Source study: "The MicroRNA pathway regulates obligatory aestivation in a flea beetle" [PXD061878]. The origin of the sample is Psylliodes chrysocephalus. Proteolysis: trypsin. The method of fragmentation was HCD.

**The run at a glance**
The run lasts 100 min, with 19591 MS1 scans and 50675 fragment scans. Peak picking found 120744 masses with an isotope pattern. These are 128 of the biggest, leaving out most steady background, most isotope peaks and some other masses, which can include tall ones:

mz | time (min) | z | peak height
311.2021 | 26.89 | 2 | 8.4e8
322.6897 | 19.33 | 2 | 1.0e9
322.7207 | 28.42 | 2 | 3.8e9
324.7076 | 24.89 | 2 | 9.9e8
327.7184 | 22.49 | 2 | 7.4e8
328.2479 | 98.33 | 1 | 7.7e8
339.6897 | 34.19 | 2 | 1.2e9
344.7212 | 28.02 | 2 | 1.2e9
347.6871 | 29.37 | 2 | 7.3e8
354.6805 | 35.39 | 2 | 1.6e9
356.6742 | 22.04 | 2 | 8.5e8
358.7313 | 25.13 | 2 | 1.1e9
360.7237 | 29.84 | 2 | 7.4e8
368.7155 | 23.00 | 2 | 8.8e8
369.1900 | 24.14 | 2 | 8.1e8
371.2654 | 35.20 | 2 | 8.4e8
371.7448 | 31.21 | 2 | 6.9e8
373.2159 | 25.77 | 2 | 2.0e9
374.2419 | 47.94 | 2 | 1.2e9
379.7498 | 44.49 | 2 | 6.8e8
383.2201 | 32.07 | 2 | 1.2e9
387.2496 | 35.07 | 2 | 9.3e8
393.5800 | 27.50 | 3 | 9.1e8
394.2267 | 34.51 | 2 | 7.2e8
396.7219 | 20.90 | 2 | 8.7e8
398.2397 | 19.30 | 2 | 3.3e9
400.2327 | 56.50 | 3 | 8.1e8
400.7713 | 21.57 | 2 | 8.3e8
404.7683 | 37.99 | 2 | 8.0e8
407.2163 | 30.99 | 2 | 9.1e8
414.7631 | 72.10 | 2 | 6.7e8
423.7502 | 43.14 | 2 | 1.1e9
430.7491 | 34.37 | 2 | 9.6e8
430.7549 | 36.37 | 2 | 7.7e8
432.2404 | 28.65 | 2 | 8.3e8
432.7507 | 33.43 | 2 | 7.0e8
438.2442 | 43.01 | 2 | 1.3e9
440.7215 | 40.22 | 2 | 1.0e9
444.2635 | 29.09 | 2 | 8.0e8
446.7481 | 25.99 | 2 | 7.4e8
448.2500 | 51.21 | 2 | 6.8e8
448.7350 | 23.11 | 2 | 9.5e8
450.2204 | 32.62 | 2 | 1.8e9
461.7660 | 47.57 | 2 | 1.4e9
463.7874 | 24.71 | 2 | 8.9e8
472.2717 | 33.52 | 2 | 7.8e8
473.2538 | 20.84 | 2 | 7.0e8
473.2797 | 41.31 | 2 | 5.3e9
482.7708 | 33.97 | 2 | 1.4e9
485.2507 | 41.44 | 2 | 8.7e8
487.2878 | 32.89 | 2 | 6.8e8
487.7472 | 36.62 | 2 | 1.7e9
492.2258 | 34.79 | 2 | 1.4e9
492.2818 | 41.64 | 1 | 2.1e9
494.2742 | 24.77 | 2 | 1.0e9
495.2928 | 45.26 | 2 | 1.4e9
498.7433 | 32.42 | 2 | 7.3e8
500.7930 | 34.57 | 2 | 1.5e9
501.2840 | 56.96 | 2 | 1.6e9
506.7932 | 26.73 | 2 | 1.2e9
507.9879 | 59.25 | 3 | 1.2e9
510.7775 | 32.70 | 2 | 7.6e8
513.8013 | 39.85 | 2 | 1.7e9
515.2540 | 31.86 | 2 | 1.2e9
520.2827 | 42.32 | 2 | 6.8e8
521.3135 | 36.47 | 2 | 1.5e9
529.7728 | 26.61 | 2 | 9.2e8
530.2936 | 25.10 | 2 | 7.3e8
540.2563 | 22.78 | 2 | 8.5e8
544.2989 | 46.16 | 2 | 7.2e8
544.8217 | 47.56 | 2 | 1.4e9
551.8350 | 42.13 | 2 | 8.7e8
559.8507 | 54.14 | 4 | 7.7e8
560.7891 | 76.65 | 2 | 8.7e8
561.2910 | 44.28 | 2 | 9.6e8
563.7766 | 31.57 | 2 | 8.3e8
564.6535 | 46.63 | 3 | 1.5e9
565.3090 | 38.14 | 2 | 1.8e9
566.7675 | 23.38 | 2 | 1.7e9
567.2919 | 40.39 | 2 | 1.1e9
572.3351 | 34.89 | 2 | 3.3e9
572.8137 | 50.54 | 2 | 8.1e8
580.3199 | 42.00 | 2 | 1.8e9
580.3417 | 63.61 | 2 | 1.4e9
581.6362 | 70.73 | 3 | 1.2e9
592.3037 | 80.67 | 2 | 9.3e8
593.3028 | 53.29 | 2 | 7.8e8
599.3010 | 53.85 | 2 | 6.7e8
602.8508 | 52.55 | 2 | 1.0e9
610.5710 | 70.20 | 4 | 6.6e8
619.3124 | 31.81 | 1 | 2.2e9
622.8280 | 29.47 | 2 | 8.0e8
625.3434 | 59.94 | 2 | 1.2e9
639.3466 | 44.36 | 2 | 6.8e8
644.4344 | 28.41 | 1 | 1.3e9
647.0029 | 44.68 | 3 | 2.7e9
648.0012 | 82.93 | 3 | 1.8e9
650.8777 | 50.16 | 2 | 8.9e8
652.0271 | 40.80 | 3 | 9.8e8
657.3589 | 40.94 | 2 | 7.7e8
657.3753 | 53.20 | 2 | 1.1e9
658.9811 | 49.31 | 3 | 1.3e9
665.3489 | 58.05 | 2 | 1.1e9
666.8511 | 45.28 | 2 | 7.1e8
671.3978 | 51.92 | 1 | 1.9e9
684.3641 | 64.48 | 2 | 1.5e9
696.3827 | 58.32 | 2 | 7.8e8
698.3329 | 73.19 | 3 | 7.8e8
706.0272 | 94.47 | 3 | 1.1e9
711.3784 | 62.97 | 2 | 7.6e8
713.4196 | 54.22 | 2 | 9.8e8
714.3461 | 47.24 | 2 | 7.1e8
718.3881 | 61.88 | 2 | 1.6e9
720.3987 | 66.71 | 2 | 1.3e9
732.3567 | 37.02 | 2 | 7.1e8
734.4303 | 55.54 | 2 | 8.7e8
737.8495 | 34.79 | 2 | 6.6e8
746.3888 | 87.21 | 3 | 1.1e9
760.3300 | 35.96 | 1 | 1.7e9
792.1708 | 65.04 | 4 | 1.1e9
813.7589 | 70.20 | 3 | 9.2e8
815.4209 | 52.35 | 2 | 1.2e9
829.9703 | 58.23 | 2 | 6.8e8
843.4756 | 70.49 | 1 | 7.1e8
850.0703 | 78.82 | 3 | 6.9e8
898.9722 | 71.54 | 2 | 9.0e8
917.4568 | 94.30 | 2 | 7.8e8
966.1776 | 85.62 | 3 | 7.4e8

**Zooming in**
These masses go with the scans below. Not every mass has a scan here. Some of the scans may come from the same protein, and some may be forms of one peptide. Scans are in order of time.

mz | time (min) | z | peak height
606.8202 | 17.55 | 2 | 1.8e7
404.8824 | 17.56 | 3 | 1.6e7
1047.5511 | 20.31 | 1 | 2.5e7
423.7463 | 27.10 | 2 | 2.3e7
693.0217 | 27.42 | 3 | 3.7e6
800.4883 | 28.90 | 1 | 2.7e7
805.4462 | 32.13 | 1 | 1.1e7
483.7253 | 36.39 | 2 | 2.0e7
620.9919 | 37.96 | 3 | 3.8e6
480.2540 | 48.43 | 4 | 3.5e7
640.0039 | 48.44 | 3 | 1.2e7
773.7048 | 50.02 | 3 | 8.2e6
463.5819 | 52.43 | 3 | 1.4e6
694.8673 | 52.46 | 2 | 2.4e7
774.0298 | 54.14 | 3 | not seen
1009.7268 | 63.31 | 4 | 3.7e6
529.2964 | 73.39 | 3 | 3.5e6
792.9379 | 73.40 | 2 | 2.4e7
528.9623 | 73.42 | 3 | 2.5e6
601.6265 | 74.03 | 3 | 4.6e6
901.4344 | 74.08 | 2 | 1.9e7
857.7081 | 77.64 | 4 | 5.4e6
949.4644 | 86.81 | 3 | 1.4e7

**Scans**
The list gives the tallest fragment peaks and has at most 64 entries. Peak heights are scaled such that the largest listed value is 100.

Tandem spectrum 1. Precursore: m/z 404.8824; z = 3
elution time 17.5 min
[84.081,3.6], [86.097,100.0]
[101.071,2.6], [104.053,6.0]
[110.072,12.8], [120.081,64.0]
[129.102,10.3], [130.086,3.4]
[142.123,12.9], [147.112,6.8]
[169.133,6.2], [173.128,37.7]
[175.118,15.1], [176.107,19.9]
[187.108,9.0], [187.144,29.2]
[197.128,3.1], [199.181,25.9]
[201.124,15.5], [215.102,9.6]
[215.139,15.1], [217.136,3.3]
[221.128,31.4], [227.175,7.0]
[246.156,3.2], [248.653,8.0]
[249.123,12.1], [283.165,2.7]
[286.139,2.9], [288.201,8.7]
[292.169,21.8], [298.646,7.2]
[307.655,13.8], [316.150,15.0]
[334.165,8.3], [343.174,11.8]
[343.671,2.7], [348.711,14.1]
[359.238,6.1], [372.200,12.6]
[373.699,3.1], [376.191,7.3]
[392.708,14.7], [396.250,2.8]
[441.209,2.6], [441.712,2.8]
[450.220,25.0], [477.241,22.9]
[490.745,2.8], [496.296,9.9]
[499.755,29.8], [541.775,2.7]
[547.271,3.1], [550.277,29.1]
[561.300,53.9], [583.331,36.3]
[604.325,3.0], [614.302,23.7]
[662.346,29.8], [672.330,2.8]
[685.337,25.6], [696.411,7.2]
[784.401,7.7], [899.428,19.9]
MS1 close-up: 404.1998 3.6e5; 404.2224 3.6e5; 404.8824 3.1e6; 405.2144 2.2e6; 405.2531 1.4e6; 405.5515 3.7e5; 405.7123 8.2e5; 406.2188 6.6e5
Match: ITVDVAHTSNR
Assignment confidence: confident
Competing matches: none
From: Uncharacterized protein (PSYICH_LOCUS4384, A0A9P0CR35)
Assigned peaks: [(86.097, "Imm-L/I"), (173.128, "int. TV-CO"), (499.755, "y(9) 2+"), (187.144, "a(2)"), (550.277, "y(10) 2+"), (685.337, "y(6)"), (450.220, "y(8) 2+"), (614.302, "y(5)"), (477.241, "y(4)"), (899.428, "y(8)"), (201.124, "int. TV"), (175.118, "y(1)"), (215.139, "b(2)"), (316.150, "int. TVD"), (392.708, "y(7) 2+"), (307.655, "y(5) 2+"), (110.072, "Imm-H"), (343.174, "y(6) 2+"), (215.102, "int. VD"), (187.108, "int. VD-CO"), (334.165, "y(6)-H2O 2+"), (784.401, "y(7)"), (376.191, "y(3)"), (298.646, "y(5)-H2O 2+"), (197.128, "b(2)-H2O"), (286.139, "int. DVA"), (490.745, "y(9)-H2O 2+"), (441.712, "y(8)-NH3 2+"), (441.209, "y(8)-H2O 2+")]

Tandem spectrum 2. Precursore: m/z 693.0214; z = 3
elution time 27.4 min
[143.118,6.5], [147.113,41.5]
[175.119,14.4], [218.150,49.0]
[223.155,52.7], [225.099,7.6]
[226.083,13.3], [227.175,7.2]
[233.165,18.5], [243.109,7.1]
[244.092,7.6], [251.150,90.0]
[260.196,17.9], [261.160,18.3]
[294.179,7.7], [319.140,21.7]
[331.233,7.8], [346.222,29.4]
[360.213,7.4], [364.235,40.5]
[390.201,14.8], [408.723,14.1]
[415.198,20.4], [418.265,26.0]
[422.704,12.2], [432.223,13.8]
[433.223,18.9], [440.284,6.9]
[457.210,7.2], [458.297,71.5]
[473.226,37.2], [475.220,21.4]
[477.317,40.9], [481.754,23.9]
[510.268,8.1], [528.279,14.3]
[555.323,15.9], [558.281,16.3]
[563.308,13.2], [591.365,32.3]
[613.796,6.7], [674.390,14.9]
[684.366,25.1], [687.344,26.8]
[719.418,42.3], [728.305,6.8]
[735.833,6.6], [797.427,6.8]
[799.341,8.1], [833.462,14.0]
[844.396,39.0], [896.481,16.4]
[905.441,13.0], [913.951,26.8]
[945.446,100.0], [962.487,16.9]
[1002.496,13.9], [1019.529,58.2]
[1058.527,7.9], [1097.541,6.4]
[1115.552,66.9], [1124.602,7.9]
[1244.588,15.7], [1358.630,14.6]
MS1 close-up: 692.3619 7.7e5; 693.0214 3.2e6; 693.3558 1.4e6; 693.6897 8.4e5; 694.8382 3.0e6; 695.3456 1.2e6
Match: HLLLNQNEGITC[Carbamidomethyl]EHSIAK
Assignment confidence: confident
Competing matches: none
From: Uncharacterized protein (PSYICH_LOCUS4384, A0A9P0CR35)
Assigned peaks: [(945.446, "y(8)"), (251.150, "b(2)"), (1115.552, "y(10)"), (1019.529, "b(9)"), (223.155, "a(2)"), (218.150, "y(2)"), (719.418, "b(6)"), (147.113, "y(1)"), (477.317, "b(4)"), (364.235, "b(3)"), (844.396, "y(7)"), (473.226, "y(8) 2+"), (591.365, "b(5)"), (346.222, "b(3)-H2O"), (913.951, "y(16) 2+"), (687.344, "precursor-NH3 3+"), (418.265, "y(4)"), (684.366, "y(6)"), (481.754, "b(8) 2+"), (558.281, "y(10) 2+"), (555.323, "y(5)"), (1244.588, "y(11)"), (1358.630, "y(12)"), (408.723, "b(7)-NH3 2+"), (833.462, "b(7)"), (1002.496, "b(9)-NH3"), (226.083, "int. NE-H2O"), (905.441, "y(16)-NH3 2+"), (422.704, "y(7) 2+"), (510.268, "b(9) 2+"), (1058.527, "y(9)"), (331.233, "y(3)"), (225.099, "int. HS"), (244.092, "int. NE"), (360.213, "b(6) 2+"), (227.175, "int. LL"), (243.109, "int. NQ"), (613.796, "y(11)-H2O 2+"), (1097.541, "y(10)-H2O")]

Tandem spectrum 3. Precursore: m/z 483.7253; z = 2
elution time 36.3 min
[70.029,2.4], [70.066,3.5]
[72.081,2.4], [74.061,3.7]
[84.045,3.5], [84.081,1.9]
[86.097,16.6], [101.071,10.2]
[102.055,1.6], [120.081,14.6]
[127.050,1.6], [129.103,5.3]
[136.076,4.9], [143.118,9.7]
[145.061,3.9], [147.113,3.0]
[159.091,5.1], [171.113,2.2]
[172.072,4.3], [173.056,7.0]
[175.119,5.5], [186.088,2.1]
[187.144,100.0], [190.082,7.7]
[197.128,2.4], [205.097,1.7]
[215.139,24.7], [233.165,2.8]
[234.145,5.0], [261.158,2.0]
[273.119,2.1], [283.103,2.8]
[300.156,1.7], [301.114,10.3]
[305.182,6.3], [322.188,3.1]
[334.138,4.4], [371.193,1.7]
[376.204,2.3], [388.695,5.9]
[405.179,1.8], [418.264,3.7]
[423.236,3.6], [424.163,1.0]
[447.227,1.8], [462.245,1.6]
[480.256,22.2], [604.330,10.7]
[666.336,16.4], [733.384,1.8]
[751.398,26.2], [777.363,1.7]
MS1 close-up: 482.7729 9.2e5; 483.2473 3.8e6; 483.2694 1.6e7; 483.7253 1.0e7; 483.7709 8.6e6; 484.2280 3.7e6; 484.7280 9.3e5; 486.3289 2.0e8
Match: N[Deamidated]GQWGTFR
Assignment confidence: probable
Competing matches: none
From: Uncharacterized protein (PSYICH_LOCUS4384, A0A9P0CR35)
Assigned peaks: [(480.256, "y(4)"), (666.336, "y(5)"), (120.081, "Imm-F"), (301.114, "b(3)"), (101.071, "Imm-Q"), (173.056, "b(2)"), (388.695, "y(6)-H2O 2+"), (175.119, "y(1)"), (159.091, "Imm-W"), (145.061, "a(2)"), (74.061, "Imm-T"), (423.236, "y(3)"), (84.045, "Imm-Q-NH3"), (322.188, "y(2)"), (283.103, "b(3)-H2O"), (273.119, "a(3)"), (777.363, "y(6)-NH3"), (462.245, "y(4)-H2O")]

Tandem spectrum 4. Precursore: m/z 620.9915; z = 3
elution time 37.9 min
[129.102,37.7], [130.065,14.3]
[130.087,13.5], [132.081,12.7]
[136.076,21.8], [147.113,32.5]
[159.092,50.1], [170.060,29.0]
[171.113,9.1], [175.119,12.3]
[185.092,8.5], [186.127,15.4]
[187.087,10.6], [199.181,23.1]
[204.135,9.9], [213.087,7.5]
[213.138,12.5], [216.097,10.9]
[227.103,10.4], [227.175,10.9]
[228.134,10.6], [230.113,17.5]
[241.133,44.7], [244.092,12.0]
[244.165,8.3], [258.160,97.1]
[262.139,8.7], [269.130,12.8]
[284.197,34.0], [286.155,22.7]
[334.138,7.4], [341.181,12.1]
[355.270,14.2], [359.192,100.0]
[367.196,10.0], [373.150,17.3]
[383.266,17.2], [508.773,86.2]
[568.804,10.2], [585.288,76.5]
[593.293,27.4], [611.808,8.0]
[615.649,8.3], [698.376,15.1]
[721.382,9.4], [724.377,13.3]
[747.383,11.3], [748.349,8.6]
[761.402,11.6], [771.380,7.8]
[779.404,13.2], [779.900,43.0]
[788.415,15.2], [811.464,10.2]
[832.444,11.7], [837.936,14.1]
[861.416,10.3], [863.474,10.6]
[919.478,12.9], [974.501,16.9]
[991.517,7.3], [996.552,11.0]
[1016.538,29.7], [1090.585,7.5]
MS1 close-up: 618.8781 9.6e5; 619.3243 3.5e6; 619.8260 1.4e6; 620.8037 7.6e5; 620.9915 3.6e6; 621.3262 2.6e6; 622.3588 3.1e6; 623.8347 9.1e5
Match: WVQGTLNHNIIPEPDK
Assignment confidence: confident
Competing matches: none
From: Uncharacterized protein (PSYICH_LOCUS4384, A0A9P0CR35)
Assigned peaks: [(359.192, "y(3)"), (258.160, "a(2)"), (585.288, "y(5)"), (159.092, "Imm-W"), (779.900, "y(14)-NH3 2+"), (129.102, "y(1)-H2O"), (147.113, "y(1)"), (199.181, "int. II-CO"), (286.155, "b(2)"), (788.415, "y(14) 2+"), (698.376, "y(6)"), (837.936, "y(15) 2+"), (130.087, "y(1)-NH3"), (724.377, "y(13) 2+"), (779.404, "y(14)-H2O 2+"), (341.181, "y(3)-H2O"), (227.175, "int. II"), (228.134, "int. VQ"), (227.103, "int. PE"), (811.464, "y(7)"), (262.139, "y(2)"), (185.092, "int. PD-CO"), (213.087, "int. PD")]

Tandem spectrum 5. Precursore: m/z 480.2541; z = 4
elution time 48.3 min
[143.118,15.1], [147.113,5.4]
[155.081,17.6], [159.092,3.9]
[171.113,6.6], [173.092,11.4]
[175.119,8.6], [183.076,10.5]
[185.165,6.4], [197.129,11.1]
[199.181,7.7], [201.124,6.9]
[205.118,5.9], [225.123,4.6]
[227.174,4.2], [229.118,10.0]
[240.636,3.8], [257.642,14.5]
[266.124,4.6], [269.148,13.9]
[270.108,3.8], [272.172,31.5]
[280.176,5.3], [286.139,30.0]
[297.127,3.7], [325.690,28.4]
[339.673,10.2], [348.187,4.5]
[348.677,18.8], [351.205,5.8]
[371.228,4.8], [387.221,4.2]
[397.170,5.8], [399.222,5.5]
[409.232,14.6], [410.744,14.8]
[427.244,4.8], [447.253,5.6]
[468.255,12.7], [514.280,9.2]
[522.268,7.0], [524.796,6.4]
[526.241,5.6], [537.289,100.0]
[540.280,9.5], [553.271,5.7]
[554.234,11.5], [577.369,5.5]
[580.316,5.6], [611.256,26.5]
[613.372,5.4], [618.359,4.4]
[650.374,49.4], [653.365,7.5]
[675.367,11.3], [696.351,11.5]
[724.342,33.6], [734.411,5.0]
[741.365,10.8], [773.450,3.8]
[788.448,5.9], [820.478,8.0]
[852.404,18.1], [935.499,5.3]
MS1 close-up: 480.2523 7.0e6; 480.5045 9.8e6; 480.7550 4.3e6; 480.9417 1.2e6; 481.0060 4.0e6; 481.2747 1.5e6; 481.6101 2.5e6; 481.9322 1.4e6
Match: EASFHGIQLDGLLGAHPR
Assignment confidence: confident
Competing matches: none
From: Uncharacterized protein (PSYICH_LOCUS4384, A0A9P0CR35)
Assigned peaks: [(537.289, "y(5)"), (650.374, "y(6)"), (724.342, "b(7)-H2O"), (272.172, "y(2)"), (286.139, "int. LDG"), (325.690, "y(6) 2+"), (611.256, "b(6)-H2O"), (852.404, "b(8)-H2O"), (143.118, "int. GI-CO"), (410.744, "y(8) 2+"), (409.232, "y(3)"), (269.148, "y(5) 2+"), (468.255, "y(9) 2+"), (554.234, "b(5)-H2O"), (173.092, "a(2)"), (183.076, "b(2)-H2O"), (229.118, "int. LD"), (175.119, "y(1)"), (820.478, "y(8)"), (199.181, "int. LL-CO"), (201.124, "int. LD-CO"), (171.113, "int. GI"), (524.796, "y(10) 2+"), (205.118, "y(3) 2+"), (580.316, "y(11)-NH3 2+"), (399.222, "int. LDGL"), (935.499, "y(9)"), (266.124, "int. GAH"), (227.174, "int. LL"), (270.108, "b(3)-H2O"), (240.636, "y(4) 2+")]

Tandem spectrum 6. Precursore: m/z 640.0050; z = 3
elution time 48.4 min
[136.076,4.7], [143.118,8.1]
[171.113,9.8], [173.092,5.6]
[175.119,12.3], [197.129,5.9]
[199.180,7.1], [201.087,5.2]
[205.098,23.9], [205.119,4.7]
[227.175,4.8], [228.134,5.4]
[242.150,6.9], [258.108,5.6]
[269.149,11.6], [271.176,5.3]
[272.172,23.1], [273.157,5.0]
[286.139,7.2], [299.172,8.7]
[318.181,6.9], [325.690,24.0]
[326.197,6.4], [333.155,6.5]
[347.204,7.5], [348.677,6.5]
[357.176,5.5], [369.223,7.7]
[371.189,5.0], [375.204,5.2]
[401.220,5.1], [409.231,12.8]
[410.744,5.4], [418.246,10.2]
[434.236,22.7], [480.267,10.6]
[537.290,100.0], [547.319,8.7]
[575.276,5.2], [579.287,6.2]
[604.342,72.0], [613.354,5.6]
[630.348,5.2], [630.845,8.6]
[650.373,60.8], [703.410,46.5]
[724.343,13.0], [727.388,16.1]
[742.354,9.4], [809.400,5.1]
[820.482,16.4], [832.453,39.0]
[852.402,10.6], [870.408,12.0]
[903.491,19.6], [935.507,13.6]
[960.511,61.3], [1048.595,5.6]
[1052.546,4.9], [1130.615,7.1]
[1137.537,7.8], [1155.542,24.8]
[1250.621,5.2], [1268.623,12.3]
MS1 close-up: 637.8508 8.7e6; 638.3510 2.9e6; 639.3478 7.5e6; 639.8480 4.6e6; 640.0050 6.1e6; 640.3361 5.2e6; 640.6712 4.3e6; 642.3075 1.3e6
The same neutral mass as scan 5, at another charge and at about the same time. The peaks in common include that scan's y(3) 2+, y(5), y(5) 2+, y(6), y(6) 2+, y(8), y(8) 2+ and y(9).
Match: EASFHGIQLDGLLGAHPR
Assignment confidence: confident
Competing matches: none
From: Uncharacterized protein (PSYICH_LOCUS4384, A0A9P0CR35)
Assigned peaks: [(537.290, "y(5)"), (650.373, "y(6)"), (1155.542, "b(11)"), (325.690, "y(6) 2+"), (272.172, "y(2)"), (820.482, "y(8)"), (935.507, "y(9)"), (724.343, "b(7)-H2O"), (409.231, "y(3)"), (175.119, "y(1)"), (1268.623, "b(12)"), (870.408, "b(8)"), (269.149, "y(5) 2+"), (852.402, "b(8)-H2O"), (480.267, "y(4)"), (171.113, "int. GI"), (742.354, "b(7)"), (299.172, "int. GIQ"), (143.118, "int. GI-CO"), (1137.537, "b(11)-H2O"), (286.139, "int. LDG"), (199.180, "int. LL-CO"), (242.150, "int. IQ"), (173.092, "a(2)"), (1048.595, "y(10)"), (357.176, "int. QLD"), (410.744, "y(8) 2+"), (201.087, "b(2)"), (1250.621, "b(12)-H2O"), (227.175, "int. LL"), (205.119, "y(3) 2+")]
Probable co-eluting peptide: FGLGAEVGISTAR, charge 2, m/z 639.35; its peaks: b(2) 205.098, b(3) 318.181, y(3) 347.204, b(4) 375.204, y(4) 434.236, y(5) 547.319, y(6) 604.342, y(7) 703.410, y(8) 832.453, y(9) 903.491, y(10) 960.511, y(12) 1130.615

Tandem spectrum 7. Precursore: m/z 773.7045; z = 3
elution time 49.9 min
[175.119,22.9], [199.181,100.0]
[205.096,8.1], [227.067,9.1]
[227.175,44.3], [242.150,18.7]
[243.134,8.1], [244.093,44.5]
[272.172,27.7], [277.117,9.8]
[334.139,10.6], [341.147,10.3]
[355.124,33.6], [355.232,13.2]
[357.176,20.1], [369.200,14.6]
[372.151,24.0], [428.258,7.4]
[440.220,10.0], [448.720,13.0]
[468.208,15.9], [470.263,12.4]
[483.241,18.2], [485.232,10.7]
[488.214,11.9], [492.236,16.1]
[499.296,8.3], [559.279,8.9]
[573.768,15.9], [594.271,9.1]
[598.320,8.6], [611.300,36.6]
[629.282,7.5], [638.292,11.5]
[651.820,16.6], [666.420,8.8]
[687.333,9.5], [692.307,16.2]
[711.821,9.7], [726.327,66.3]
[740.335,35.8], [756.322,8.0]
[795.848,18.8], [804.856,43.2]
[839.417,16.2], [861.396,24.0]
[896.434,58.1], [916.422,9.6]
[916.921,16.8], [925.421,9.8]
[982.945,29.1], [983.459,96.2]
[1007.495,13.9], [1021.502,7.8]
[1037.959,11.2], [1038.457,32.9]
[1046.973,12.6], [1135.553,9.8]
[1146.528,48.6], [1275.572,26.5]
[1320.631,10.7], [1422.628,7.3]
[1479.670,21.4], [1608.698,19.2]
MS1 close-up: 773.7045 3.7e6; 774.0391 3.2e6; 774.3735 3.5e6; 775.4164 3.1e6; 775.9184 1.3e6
Match: LLQDQIEGFEYSGIDQNGHR
Assignment confidence: confident
Competing matches: none
From: Uncharacterized protein (PSYICH_LOCUS4384, A0A9P0CR35)
Assigned peaks: [(199.181, "a(2)"), (983.459, "y(9)"), (726.327, "y(6)"), (896.434, "y(8)"), (1146.528, "y(10)"), (244.093, "int. QD"), (227.175, "b(2)"), (804.856, "y(14) 2+"), (611.300, "y(5)"), (740.335, "y(13) 2+"), (1038.457, "y(18)-NH3 2+"), (982.945, "y(17) 2+"), (1275.572, "y(11)"), (861.396, "y(15) 2+"), (372.151, "int. QDQ"), (175.119, "y(1)"), (1479.670, "y(13)"), (357.176, "int. LQD"), (1608.698, "y(14)"), (795.848, "y(14)-H2O 2+"), (242.150, "int. LQ"), (483.241, "y(4)"), (916.921, "y(16)-NH3 2+"), (839.417, "y(7)"), (492.236, "y(9) 2+"), (573.768, "y(10) 2+"), (369.200, "y(3)"), (355.232, "b(3)"), (448.720, "y(8) 2+"), (1046.973, "y(18) 2+"), (470.263, "b(4)"), (638.292, "y(11) 2+"), (1037.959, "y(18)-H2O 2+"), (485.232, "int. LQDQ"), (334.139, "int. EGF"), (277.117, "int. FE"), (925.421, "y(16) 2+"), (711.821, "y(12) 2+"), (916.422, "y(16)-H2O 2+"), (594.271, "y(5)-NH3"), (598.320, "b(5)"), (243.134, "int. IE"), (205.096, "int. GF"), (629.282, "y(11)-H2O 2+"), (1422.628, "y(12)")]

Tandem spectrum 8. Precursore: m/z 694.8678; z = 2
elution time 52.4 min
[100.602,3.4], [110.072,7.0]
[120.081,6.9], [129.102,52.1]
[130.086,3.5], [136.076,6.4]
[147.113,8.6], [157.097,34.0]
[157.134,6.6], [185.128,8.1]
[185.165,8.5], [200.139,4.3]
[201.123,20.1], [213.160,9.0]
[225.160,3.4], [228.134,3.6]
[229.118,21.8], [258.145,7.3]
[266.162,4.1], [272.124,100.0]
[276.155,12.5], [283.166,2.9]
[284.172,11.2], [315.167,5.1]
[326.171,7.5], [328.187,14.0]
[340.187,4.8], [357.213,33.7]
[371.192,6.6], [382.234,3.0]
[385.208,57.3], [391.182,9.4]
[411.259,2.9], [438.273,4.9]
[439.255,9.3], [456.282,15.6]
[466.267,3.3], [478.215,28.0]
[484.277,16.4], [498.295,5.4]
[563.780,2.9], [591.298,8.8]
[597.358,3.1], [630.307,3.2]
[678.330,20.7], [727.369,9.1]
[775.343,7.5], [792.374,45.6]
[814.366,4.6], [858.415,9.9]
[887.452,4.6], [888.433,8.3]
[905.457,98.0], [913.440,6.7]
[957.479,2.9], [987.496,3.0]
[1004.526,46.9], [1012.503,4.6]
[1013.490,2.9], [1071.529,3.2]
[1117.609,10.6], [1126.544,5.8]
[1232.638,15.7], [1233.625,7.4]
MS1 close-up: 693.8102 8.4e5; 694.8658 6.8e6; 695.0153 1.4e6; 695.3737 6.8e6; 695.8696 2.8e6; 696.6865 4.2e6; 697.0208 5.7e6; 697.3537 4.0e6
Match: GVDLVLNSLSDEK
Assignment confidence: confident
Competing matches: none
From: Uncharacterized protein (PSYICH_LOCUS4384, A0A9P0CR35)
Assigned peaks: [(272.124, "b(3)"), (905.457, "y(8)"), (385.208, "b(4)"), (129.102, "a(2)"), (1004.526, "y(9)"), (792.374, "y(7)"), (157.097, "b(2)"), (357.213, "a(4)"), (478.215, "y(4)"), (229.118, "int. DL"), (678.330, "y(6)"), (201.123, "int. SL"), (484.277, "b(5)"), (1232.638, "y(11)"), (456.282, "a(5)"), (328.187, "int. VDL"), (276.155, "y(2)"), (1117.609, "y(10)"), (391.182, "y(3)"), (213.160, "int. LV"), (591.298, "y(5)"), (147.113, "y(1)"), (185.165, "int. LV-CO"), (888.433, "y(8)-NH3"), (775.343, "y(7)-NH3"), (258.145, "y(2)-H2O"), (315.167, "int. LNS"), (887.452, "y(8)-H2O"), (200.139, "int. LN-CO"), (228.134, "int. LN"), (130.086, "y(1)-NH3"), (466.267, "b(5)-H2O"), (597.358, "b(6)"), (987.496, "y(9)-NH3")]

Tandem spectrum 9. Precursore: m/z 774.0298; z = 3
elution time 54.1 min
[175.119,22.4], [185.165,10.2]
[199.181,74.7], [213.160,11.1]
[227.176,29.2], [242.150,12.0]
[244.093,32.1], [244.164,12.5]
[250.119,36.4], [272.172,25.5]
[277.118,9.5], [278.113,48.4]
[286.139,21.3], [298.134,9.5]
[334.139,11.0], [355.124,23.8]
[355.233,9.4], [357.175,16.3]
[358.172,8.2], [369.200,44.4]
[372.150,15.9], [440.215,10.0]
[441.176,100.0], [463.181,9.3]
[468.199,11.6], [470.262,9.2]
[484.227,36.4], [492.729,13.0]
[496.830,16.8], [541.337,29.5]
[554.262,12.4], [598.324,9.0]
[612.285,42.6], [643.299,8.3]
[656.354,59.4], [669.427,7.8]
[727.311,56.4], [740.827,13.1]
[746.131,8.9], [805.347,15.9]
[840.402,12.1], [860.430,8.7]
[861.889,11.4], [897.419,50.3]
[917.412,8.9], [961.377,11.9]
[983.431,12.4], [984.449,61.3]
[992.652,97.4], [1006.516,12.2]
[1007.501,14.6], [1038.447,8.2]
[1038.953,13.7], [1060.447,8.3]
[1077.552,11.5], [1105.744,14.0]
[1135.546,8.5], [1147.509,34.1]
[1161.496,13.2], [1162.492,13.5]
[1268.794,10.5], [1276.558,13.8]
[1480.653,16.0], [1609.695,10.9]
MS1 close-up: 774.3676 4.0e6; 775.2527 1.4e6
Against scan 7, this peptide measures about 0.98 Da heavier. The peaks in common include that scan's b(2), b(3), b(4), b(5), y(1) and y(3). Shifted by that mass: that scan's y(4) to 484.227, y(5) to 612.285, y(6) to 727.311, y(7) to 840.402, y(8) to 897.419.
Match: LLQDQIEGFEYSGIDQN[Deamidated]GHR
Assignment confidence: confident
Competing matches: none
From: Uncharacterized protein (PSYICH_LOCUS4384, A0A9P0CR35)
Assigned peaks: [(199.181, "a(2)"), (984.449, "y(9)"), (727.311, "y(6)"), (897.419, "y(8)"), (369.200, "y(3)"), (612.285, "y(5)"), (484.227, "y(4)"), (1147.509, "y(10)"), (244.093, "int. QD"), (227.176, "b(2)"), (175.119, "y(1)"), (286.139, "int. GID"), (357.175, "int. LQD"), (1480.653, "y(13)"), (372.150, "int. QDQ"), (805.347, "y(14) 2+"), (1276.558, "y(11)"), (1038.953, "y(18)-NH3 2+"), (740.827, "y(13) 2+"), (492.729, "y(9) 2+"), (983.431, "y(17) 2+"), (840.402, "y(7)"), (242.150, "int. LQ"), (861.889, "y(15) 2+"), (334.139, "int. EGF"), (1609.695, "y(14)"), (277.118, "int. FE"), (298.134, "y(5)-NH3 2+"), (355.233, "b(3)"), (463.181, "int. EGFE"), (470.262, "b(4)"), (598.324, "b(5)"), (917.412, "y(16)-NH3 2+"), (1038.447, "y(18)-H2O 2+")]

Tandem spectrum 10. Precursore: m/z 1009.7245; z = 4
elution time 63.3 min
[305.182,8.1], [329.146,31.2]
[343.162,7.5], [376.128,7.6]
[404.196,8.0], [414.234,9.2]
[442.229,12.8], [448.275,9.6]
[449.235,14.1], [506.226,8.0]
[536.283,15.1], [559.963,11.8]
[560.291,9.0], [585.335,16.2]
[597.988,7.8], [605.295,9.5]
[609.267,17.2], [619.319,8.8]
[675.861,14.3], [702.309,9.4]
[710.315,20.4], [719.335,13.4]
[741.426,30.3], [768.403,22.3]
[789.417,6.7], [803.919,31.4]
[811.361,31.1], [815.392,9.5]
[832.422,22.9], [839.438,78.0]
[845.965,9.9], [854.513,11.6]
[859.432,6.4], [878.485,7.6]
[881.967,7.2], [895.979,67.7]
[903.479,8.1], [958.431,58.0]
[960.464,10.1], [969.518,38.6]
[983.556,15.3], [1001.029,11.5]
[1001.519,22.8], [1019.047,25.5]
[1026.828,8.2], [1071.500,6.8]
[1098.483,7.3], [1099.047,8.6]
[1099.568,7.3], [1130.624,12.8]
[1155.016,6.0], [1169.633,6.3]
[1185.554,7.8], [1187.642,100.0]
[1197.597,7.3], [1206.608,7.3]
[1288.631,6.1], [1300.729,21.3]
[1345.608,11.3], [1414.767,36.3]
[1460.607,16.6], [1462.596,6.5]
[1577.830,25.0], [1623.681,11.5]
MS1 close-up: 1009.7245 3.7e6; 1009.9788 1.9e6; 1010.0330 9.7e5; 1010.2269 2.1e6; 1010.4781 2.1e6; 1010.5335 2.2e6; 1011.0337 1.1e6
Match: RGDSVLIHSGTGGIGQAAIFVC[Carbamidomethyl]SQYDC[Carbamidomethyl]NIFTTC[Carbamidomethyl]GSASK at M+1
Assignment confidence: probable
Competing matches: none
From: Uncharacterized protein (PSYICH_LOCUS4384, A0A9P0CR35)
Assigned peaks: [(839.438, "b(18) 2+"), (895.979, "b(19) 2+"), (958.431, "y(9)"), (969.518, "b(20) 2+"), (803.919, "b(17) 2+"), (811.361, "y(8)"), (741.426, "b(7)"), (1019.047, "b(21) 2+"), (768.403, "b(16) 2+"), (710.315, "y(7)"), (609.267, "y(6)"), (1460.607, "y(13)"), (536.283, "b(17) 3+"), (675.861, "b(14) 2+"), (449.235, "y(5)"), (559.963, "b(18) 3+"), (1623.681, "y(14)"), (619.319, "b(13) 2+"), (305.182, "y(3)"), (1185.554, "y(11)"), (878.485, "b(8)"), (376.128, "int. C[Carbamidomethyl]SQ"), (1206.608, "b(24) 2+"), (1197.597, "b(24)-H2O 2+")]

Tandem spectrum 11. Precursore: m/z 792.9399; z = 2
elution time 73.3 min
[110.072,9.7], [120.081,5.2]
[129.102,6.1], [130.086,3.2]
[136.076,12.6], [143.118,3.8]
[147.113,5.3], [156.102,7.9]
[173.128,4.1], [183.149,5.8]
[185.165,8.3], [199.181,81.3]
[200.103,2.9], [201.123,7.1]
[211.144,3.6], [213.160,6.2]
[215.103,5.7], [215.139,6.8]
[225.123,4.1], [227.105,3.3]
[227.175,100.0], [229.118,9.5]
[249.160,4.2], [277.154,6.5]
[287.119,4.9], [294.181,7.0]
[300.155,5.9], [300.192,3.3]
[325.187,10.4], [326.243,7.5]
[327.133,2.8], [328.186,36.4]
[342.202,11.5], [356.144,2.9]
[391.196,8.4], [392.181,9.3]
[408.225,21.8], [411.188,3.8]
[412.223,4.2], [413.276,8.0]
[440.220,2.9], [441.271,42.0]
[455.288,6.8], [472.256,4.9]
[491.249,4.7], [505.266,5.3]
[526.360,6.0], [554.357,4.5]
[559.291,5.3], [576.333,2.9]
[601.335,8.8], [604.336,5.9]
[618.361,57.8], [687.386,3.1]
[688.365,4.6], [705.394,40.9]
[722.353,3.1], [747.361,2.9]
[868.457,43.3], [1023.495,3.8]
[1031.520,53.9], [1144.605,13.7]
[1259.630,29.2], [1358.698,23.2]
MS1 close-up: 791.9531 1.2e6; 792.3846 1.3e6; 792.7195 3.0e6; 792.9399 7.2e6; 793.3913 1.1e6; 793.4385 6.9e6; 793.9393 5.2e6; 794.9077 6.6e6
Match: ILVDIYYSPINFK
Assignment confidence: confident
Competing matches: none
From: Uncharacterized protein (PSYICH_LOCUS4384, A0A9P0CR35)
Assigned peaks: [(227.175, "b(2)"), (199.181, "a(2)"), (618.361, "y(5)"), (1031.520, "y(8)"), (868.457, "y(7)"), (441.271, "b(4)"), (705.394, "y(6)"), (328.186, "int. LVD"), (1259.630, "y(10)"), (1358.698, "y(11)"), (408.225, "y(3)"), (1144.605, "y(9)"), (136.076, "Imm-Y"), (325.187, "int. PIN"), (229.118, "int. DI"), (392.181, "int. DIY"), (601.335, "y(5)-NH3"), (391.196, "y(3)-NH3"), (185.165, "int. LV-CO"), (413.276, "a(4)"), (326.243, "b(3)"), (201.123, "int. DI-CO"), (294.181, "y(2)"), (277.154, "y(2)-NH3"), (213.160, "int. LV"), (129.102, "y(1)-H2O"), (526.360, "a(5)"), (183.149, "int. PI-CO"), (215.103, "int. VD"), (147.113, "y(1)"), (120.081, "Imm-F"), (472.256, "int. PINF"), (491.249, "int. VDIY"), (688.365, "y(6)-NH3"), (554.357, "b(5)"), (211.144, "int. PI"), (130.086, "y(1)-NH3"), (687.386, "y(6)-H2O"), (440.220, "int. IYY"), (327.133, "int. YY")]

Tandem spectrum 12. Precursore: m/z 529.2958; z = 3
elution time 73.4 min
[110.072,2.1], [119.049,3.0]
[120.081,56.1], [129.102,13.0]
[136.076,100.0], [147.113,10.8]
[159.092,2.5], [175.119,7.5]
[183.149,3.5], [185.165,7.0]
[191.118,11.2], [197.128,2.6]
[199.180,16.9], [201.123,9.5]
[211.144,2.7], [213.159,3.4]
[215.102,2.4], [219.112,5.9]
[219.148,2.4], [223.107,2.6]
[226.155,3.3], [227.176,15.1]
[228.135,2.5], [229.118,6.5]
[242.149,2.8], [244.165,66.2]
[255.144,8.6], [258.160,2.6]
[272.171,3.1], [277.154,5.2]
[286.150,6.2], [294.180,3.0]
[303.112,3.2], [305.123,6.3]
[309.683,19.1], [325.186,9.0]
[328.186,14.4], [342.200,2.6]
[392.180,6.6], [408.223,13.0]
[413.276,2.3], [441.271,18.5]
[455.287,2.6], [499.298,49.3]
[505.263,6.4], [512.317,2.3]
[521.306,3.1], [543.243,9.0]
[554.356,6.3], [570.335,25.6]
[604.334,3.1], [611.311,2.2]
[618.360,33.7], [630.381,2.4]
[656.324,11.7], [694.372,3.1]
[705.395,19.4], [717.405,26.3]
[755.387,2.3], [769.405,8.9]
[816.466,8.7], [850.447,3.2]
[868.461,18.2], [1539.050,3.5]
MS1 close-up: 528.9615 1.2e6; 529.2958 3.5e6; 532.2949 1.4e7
Match: ILVDIYYSPINFK at M+1
Assignment confidence: confident
Competing matches: none
From: Uncharacterized protein (PSYICH_LOCUS4384, A0A9P0CR35)
Assigned peaks: [(136.076, "Imm-Y"), (120.081, "Imm-F"), (618.360, "y(5)"), (705.395, "y(6)"), (309.683, "y(5) 2+"), (441.271, "b(4)"), (868.461, "y(7)"), (199.180, "a(2)"), (227.176, "b(2)"), (328.186, "int. LVD"), (408.223, "y(3)"), (129.102, "y(1)-H2O"), (147.113, "y(1)"), (201.123, "int. DI-CO"), (325.186, "int. PIN"), (185.165, "int. LV-CO"), (392.180, "int. DIY"), (229.118, "int. DI"), (554.356, "b(5)"), (277.154, "y(2)-NH3"), (183.149, "int. PI-CO"), (213.159, "int. LV"), (850.447, "y(7)-H2O"), (521.306, "y(4)"), (294.180, "y(2)"), (211.144, "int. PI"), (228.135, "int. IN"), (215.102, "int. VD"), (413.276, "a(4)")]

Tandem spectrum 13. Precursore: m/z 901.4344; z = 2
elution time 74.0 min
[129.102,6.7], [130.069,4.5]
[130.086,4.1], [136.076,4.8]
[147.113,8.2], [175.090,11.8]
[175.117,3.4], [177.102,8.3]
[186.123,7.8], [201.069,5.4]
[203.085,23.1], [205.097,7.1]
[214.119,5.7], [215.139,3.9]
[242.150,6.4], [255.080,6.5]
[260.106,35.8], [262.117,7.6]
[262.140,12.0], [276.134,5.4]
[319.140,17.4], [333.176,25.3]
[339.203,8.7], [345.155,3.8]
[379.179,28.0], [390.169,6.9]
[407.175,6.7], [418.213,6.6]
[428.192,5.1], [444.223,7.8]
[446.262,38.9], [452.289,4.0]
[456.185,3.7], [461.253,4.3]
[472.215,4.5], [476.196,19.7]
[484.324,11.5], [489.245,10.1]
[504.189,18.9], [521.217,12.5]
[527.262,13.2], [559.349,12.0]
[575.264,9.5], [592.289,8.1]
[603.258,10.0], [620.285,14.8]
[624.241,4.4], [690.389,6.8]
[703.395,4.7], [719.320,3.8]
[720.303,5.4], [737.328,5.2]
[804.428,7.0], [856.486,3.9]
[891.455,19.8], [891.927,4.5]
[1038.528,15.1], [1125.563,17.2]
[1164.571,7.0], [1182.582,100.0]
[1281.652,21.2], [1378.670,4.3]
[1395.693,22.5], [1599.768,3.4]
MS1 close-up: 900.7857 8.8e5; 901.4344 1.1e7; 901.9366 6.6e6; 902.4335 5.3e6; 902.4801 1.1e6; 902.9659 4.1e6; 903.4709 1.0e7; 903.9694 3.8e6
Match: MAGFNVGSFSNMILADK
Assignment confidence: confident
Competing matches: none
From: Uncharacterized protein (PSYICH_LOCUS4384, A0A9P0CR35)
Assigned peaks: [(1182.582, "y(11)"), (446.262, "y(4)"), (260.106, "b(3)"), (379.179, "a(4)"), (333.176, "y(3)"), (203.085, "b(2)"), (1395.693, "y(13)"), (1281.652, "y(12)"), (891.455, "y(8)"), (504.189, "b(5)-NH3"), (319.140, "int. GFN"), (1125.563, "y(10)"), (1038.528, "y(9)"), (620.285, "b(6)"), (521.217, "b(5)"), (262.140, "y(2)"), (559.349, "y(5)"), (175.090, "a(2)"), (603.258, "b(6)-NH3"), (177.102, "int. GF-CO"), (147.113, "y(1)"), (592.289, "a(6)"), (186.123, "int. NV-CO"), (262.117, "int. FN"), (205.097, "int. GF"), (804.428, "y(7)"), (1164.571, "y(11)-H2O"), (690.389, "y(6)"), (407.175, "b(4)"), (129.102, "y(1)-H2O"), (214.119, "int. NV"), (276.134, "int. AGF"), (1378.670, "y(13)-NH3"), (130.086, "y(1)-NH3")]

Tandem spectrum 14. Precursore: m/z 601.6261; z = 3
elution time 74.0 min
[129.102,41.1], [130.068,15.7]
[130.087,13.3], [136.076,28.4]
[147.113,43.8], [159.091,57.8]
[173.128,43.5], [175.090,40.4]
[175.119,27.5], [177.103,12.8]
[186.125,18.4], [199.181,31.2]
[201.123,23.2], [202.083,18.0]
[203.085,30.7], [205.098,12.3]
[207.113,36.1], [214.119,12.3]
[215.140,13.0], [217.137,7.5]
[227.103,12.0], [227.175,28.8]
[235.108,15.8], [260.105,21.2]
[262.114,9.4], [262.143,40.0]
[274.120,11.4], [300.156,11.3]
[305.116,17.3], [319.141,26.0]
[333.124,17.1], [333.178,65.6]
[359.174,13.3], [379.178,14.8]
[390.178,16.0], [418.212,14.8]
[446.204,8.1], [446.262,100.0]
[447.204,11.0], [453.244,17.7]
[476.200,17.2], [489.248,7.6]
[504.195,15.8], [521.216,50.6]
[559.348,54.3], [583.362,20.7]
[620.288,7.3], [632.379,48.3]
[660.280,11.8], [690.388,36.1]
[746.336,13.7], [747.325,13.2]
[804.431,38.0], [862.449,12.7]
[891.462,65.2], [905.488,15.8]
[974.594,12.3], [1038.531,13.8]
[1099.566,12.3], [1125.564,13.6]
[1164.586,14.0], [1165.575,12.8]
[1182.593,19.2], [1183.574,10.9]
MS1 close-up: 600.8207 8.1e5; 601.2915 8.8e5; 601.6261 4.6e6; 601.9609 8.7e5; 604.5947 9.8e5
Match: MAGFNVGSFSNMILADK at M+1
Assignment confidence: confident
Competing matches: none
From: Uncharacterized protein (PSYICH_LOCUS4384, A0A9P0CR35)
Assigned peaks: [(446.262, "y(4)"), (333.178, "y(3)"), (891.462, "y(8)"), (559.348, "y(5)"), (521.216, "b(5)"), (147.113, "y(1)"), (129.102, "y(1)-H2O"), (175.090, "a(2)"), (262.143, "y(2)"), (804.431, "y(7)"), (207.113, "int. SF-CO"), (690.388, "y(6)"), (199.181, "int. IL-CO"), (203.085, "b(2)"), (227.175, "int. IL"), (319.141, "int. GFN"), (260.105, "b(3)"), (1182.593, "y(11)"), (186.125, "int. NV-CO"), (202.083, "int. SN"), (333.124, "int. SNM"), (390.178, "int. AGFN"), (235.108, "int. SF"), (504.195, "b(5)-NH3"), (418.212, "int. GFNV"), (1164.586, "y(11)-H2O"), (1038.531, "y(9)"), (746.336, "b(8)-H2O"), (1125.564, "y(10)"), (130.087, "y(1)-NH3"), (359.174, "int. NMI"), (177.103, "int. GF-CO"), (214.119, "int. NV"), (205.098, "int. GF"), (660.280, "b(7)-NH3"), (300.156, "int. LAD"), (620.288, "b(6)")]

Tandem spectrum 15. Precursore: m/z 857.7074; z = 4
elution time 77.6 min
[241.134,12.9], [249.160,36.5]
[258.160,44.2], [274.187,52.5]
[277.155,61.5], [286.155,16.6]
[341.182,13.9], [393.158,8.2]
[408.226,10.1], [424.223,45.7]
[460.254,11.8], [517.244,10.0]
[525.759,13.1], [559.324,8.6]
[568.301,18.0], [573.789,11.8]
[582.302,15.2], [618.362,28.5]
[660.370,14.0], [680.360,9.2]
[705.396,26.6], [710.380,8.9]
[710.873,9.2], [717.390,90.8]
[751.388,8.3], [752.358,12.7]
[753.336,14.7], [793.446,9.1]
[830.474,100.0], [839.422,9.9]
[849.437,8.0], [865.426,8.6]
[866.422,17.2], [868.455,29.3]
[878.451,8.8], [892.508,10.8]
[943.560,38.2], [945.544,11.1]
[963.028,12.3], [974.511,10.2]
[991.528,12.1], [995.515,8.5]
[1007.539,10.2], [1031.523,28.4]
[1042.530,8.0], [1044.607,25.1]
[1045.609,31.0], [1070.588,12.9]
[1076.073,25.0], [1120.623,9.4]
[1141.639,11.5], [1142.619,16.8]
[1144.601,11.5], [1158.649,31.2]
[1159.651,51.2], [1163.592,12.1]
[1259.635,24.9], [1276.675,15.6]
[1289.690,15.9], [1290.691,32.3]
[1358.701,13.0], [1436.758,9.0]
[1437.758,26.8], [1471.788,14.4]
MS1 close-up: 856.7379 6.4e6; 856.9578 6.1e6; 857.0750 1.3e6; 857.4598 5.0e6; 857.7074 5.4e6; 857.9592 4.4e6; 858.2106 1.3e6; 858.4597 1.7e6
Match: WVQGTLNHNIIPEPDKILVDIYYSPINFK at M+1
Assignment confidence: confident
Competing matches: none
From: Uncharacterized protein (PSYICH_LOCUS4384, A0A9P0CR35)
Assigned peaks: [(277.155, "y(2)-NH3"), (258.160, "a(2)"), (868.455, "y(7)"), (618.362, "y(5)"), (1031.523, "y(8)"), (705.396, "y(6)"), (1076.073, "y(18) 2+"), (1259.635, "y(10)"), (286.155, "b(2)"), (1276.675, "b(11)"), (582.302, "b(10) 2+"), (1471.788, "y(12)"), (341.182, "int. PDK"), (525.759, "b(9) 2+"), (1358.701, "y(11)"), (963.028, "y(16) 2+"), (1163.592, "b(10)"), (573.789, "b(10)-NH3 2+"), (1144.601, "y(9)"), (408.226, "y(3)"), (517.244, "b(9)-NH3 2+"), (680.360, "int. PEPDKI")]

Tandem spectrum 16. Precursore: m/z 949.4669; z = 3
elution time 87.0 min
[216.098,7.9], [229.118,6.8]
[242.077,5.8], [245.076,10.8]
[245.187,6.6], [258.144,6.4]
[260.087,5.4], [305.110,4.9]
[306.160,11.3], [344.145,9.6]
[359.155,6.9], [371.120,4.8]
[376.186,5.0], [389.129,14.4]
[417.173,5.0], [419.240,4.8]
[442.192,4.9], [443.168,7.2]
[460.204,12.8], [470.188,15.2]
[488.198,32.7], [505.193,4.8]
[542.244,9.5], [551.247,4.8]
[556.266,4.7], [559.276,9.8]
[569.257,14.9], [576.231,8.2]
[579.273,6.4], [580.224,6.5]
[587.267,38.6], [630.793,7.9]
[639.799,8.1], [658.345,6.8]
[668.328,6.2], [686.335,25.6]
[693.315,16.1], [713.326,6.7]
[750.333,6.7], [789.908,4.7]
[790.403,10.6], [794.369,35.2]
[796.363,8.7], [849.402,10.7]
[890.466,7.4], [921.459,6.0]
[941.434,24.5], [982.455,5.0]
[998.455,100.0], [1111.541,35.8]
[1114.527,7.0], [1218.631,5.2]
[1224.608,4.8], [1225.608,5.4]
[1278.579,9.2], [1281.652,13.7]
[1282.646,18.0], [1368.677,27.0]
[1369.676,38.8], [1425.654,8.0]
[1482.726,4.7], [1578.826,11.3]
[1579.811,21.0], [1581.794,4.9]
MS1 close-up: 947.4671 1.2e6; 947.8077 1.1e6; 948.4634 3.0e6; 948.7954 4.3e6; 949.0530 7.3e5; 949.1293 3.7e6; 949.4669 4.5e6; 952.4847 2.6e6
Match: GSDEVVVYSQSNPISGLLGFTNC[Carbamidomethyl]LMR at M+3
Assignment confidence: confident
Competing matches: none
From: Uncharacterized protein (PSYICH_LOCUS4384, A0A9P0CR35)
Assigned peaks: [(998.455, "y(8)"), (1369.676, "y(12) isotope"), (587.267, "b(6)"), (1111.541, "y(9)"), (794.369, "y(6)"), (488.198, "b(5)"), (1368.677, "y(12)"), (686.335, "b(7)"), (941.434, "y(7)"), (1282.646, "y(11) isotope"), (693.315, "y(5)"), (470.188, "b(5)-H2O"), (569.257, "b(6)-H2O"), (389.129, "b(4)"), (1281.652, "y(11)"), (460.204, "a(5)"), (1578.826, "y(14)"), (306.160, "y(2)"), (245.076, "int. DE"), (849.402, "b(8)"), (790.403, "y(14) 2+ isotope"), (559.276, "a(6)"), (344.145, "int. DEV"), (216.098, "int. SQ"), (229.118, "int. EV"), (658.345, "a(7)"), (579.273, "y(4)"), (258.144, "int. ISG"), (668.328, "b(7)-H2O"), (242.077, "b(3)-H2O"), (1225.608, "y(10) isotope"), (260.087, "b(3)"), (417.173, "int. SQSN"), (371.120, "b(4)-H2O"), (419.240, "y(3)"), (1224.608, "y(10)"), (789.908, "y(14) 2+"), (556.266, "y(9) 2+")]

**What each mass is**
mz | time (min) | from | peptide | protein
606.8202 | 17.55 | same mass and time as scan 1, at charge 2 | ITVDVAHTSNR | Uncharacterized protein (A0A9P0CR35)
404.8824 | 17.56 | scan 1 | ITVDVAHTSNR | Uncharacterized protein (A0A9P0CR35)
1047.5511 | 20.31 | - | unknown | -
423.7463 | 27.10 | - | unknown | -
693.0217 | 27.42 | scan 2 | HLLLNQNEGITC[Carbamidomethyl]EHSIAK | Uncharacterized protein (A0A9P0CR35)
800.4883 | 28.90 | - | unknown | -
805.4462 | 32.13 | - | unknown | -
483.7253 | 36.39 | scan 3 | N[Deamidated]GQWGTFR | Uncharacterized protein (A0A9P0CR35)
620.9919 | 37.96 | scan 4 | WVQGTLNHNIIPEPDK | Uncharacterized protein (A0A9P0CR35)
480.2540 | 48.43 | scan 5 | EASFHGIQLDGLLGAHPR | Uncharacterized protein (A0A9P0CR35)
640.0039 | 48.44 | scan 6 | EASFHGIQLDGLLGAHPR | Uncharacterized protein (A0A9P0CR35)
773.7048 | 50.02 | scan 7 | LLQDQIEGFEYSGIDQNGHR | Uncharacterized protein (A0A9P0CR35)
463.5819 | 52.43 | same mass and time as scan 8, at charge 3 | GVDLVLNSLSDEK | Uncharacterized protein (A0A9P0CR35)
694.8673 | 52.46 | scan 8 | GVDLVLNSLSDEK | Uncharacterized protein (A0A9P0CR35)
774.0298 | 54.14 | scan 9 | LLQDQIEGFEYSGIDQN[Deamidated]GHR | Uncharacterized protein (A0A9P0CR35)
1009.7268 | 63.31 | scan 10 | RGDSVLIHSGTGGIGQAAIFVC[Carbamidomethyl]SQYDC[Carbamidomethyl]NIFTTC[Carbamidomethyl]GSASK at M+1 | Uncharacterized protein (A0A9P0CR35)
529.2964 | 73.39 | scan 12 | ILVDIYYSPINFK at M+1 | Uncharacterized protein (A0A9P0CR35)
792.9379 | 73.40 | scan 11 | ILVDIYYSPINFK | Uncharacterized protein (A0A9P0CR35)
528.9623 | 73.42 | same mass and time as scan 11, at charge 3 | ILVDIYYSPINFK | Uncharacterized protein (A0A9P0CR35)
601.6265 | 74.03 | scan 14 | MAGFNVGSFSNMILADK at M+1 | Uncharacterized protein (A0A9P0CR35)
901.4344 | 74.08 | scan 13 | MAGFNVGSFSNMILADK | Uncharacterized protein (A0A9P0CR35)
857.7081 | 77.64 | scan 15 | WVQGTLNHNIIPEPDKILVDIYYSPINFK at M+1 | Uncharacterized protein (A0A9P0CR35)
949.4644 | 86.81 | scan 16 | GSDEVVVYSQSNPISGLLGFTNC[Carbamidomethyl]LMR at M+3 | Uncharacterized protein (A0A9P0CR35)

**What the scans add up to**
- Scans 1, 2, 3, 4, 5, 6, 7, 8, 9, 10, 11, 12, 13, 14, 15 and 16: 12 peptides of Uncharacterized protein (PSYICH_LOCUS4384, A0A9P0CR35). These scans cover residues 1238-1263, 1304-1329, 1341-1369, 1378-1425, 1462-1499, 1535-1547 and 1583-1600 of its 2276 residues.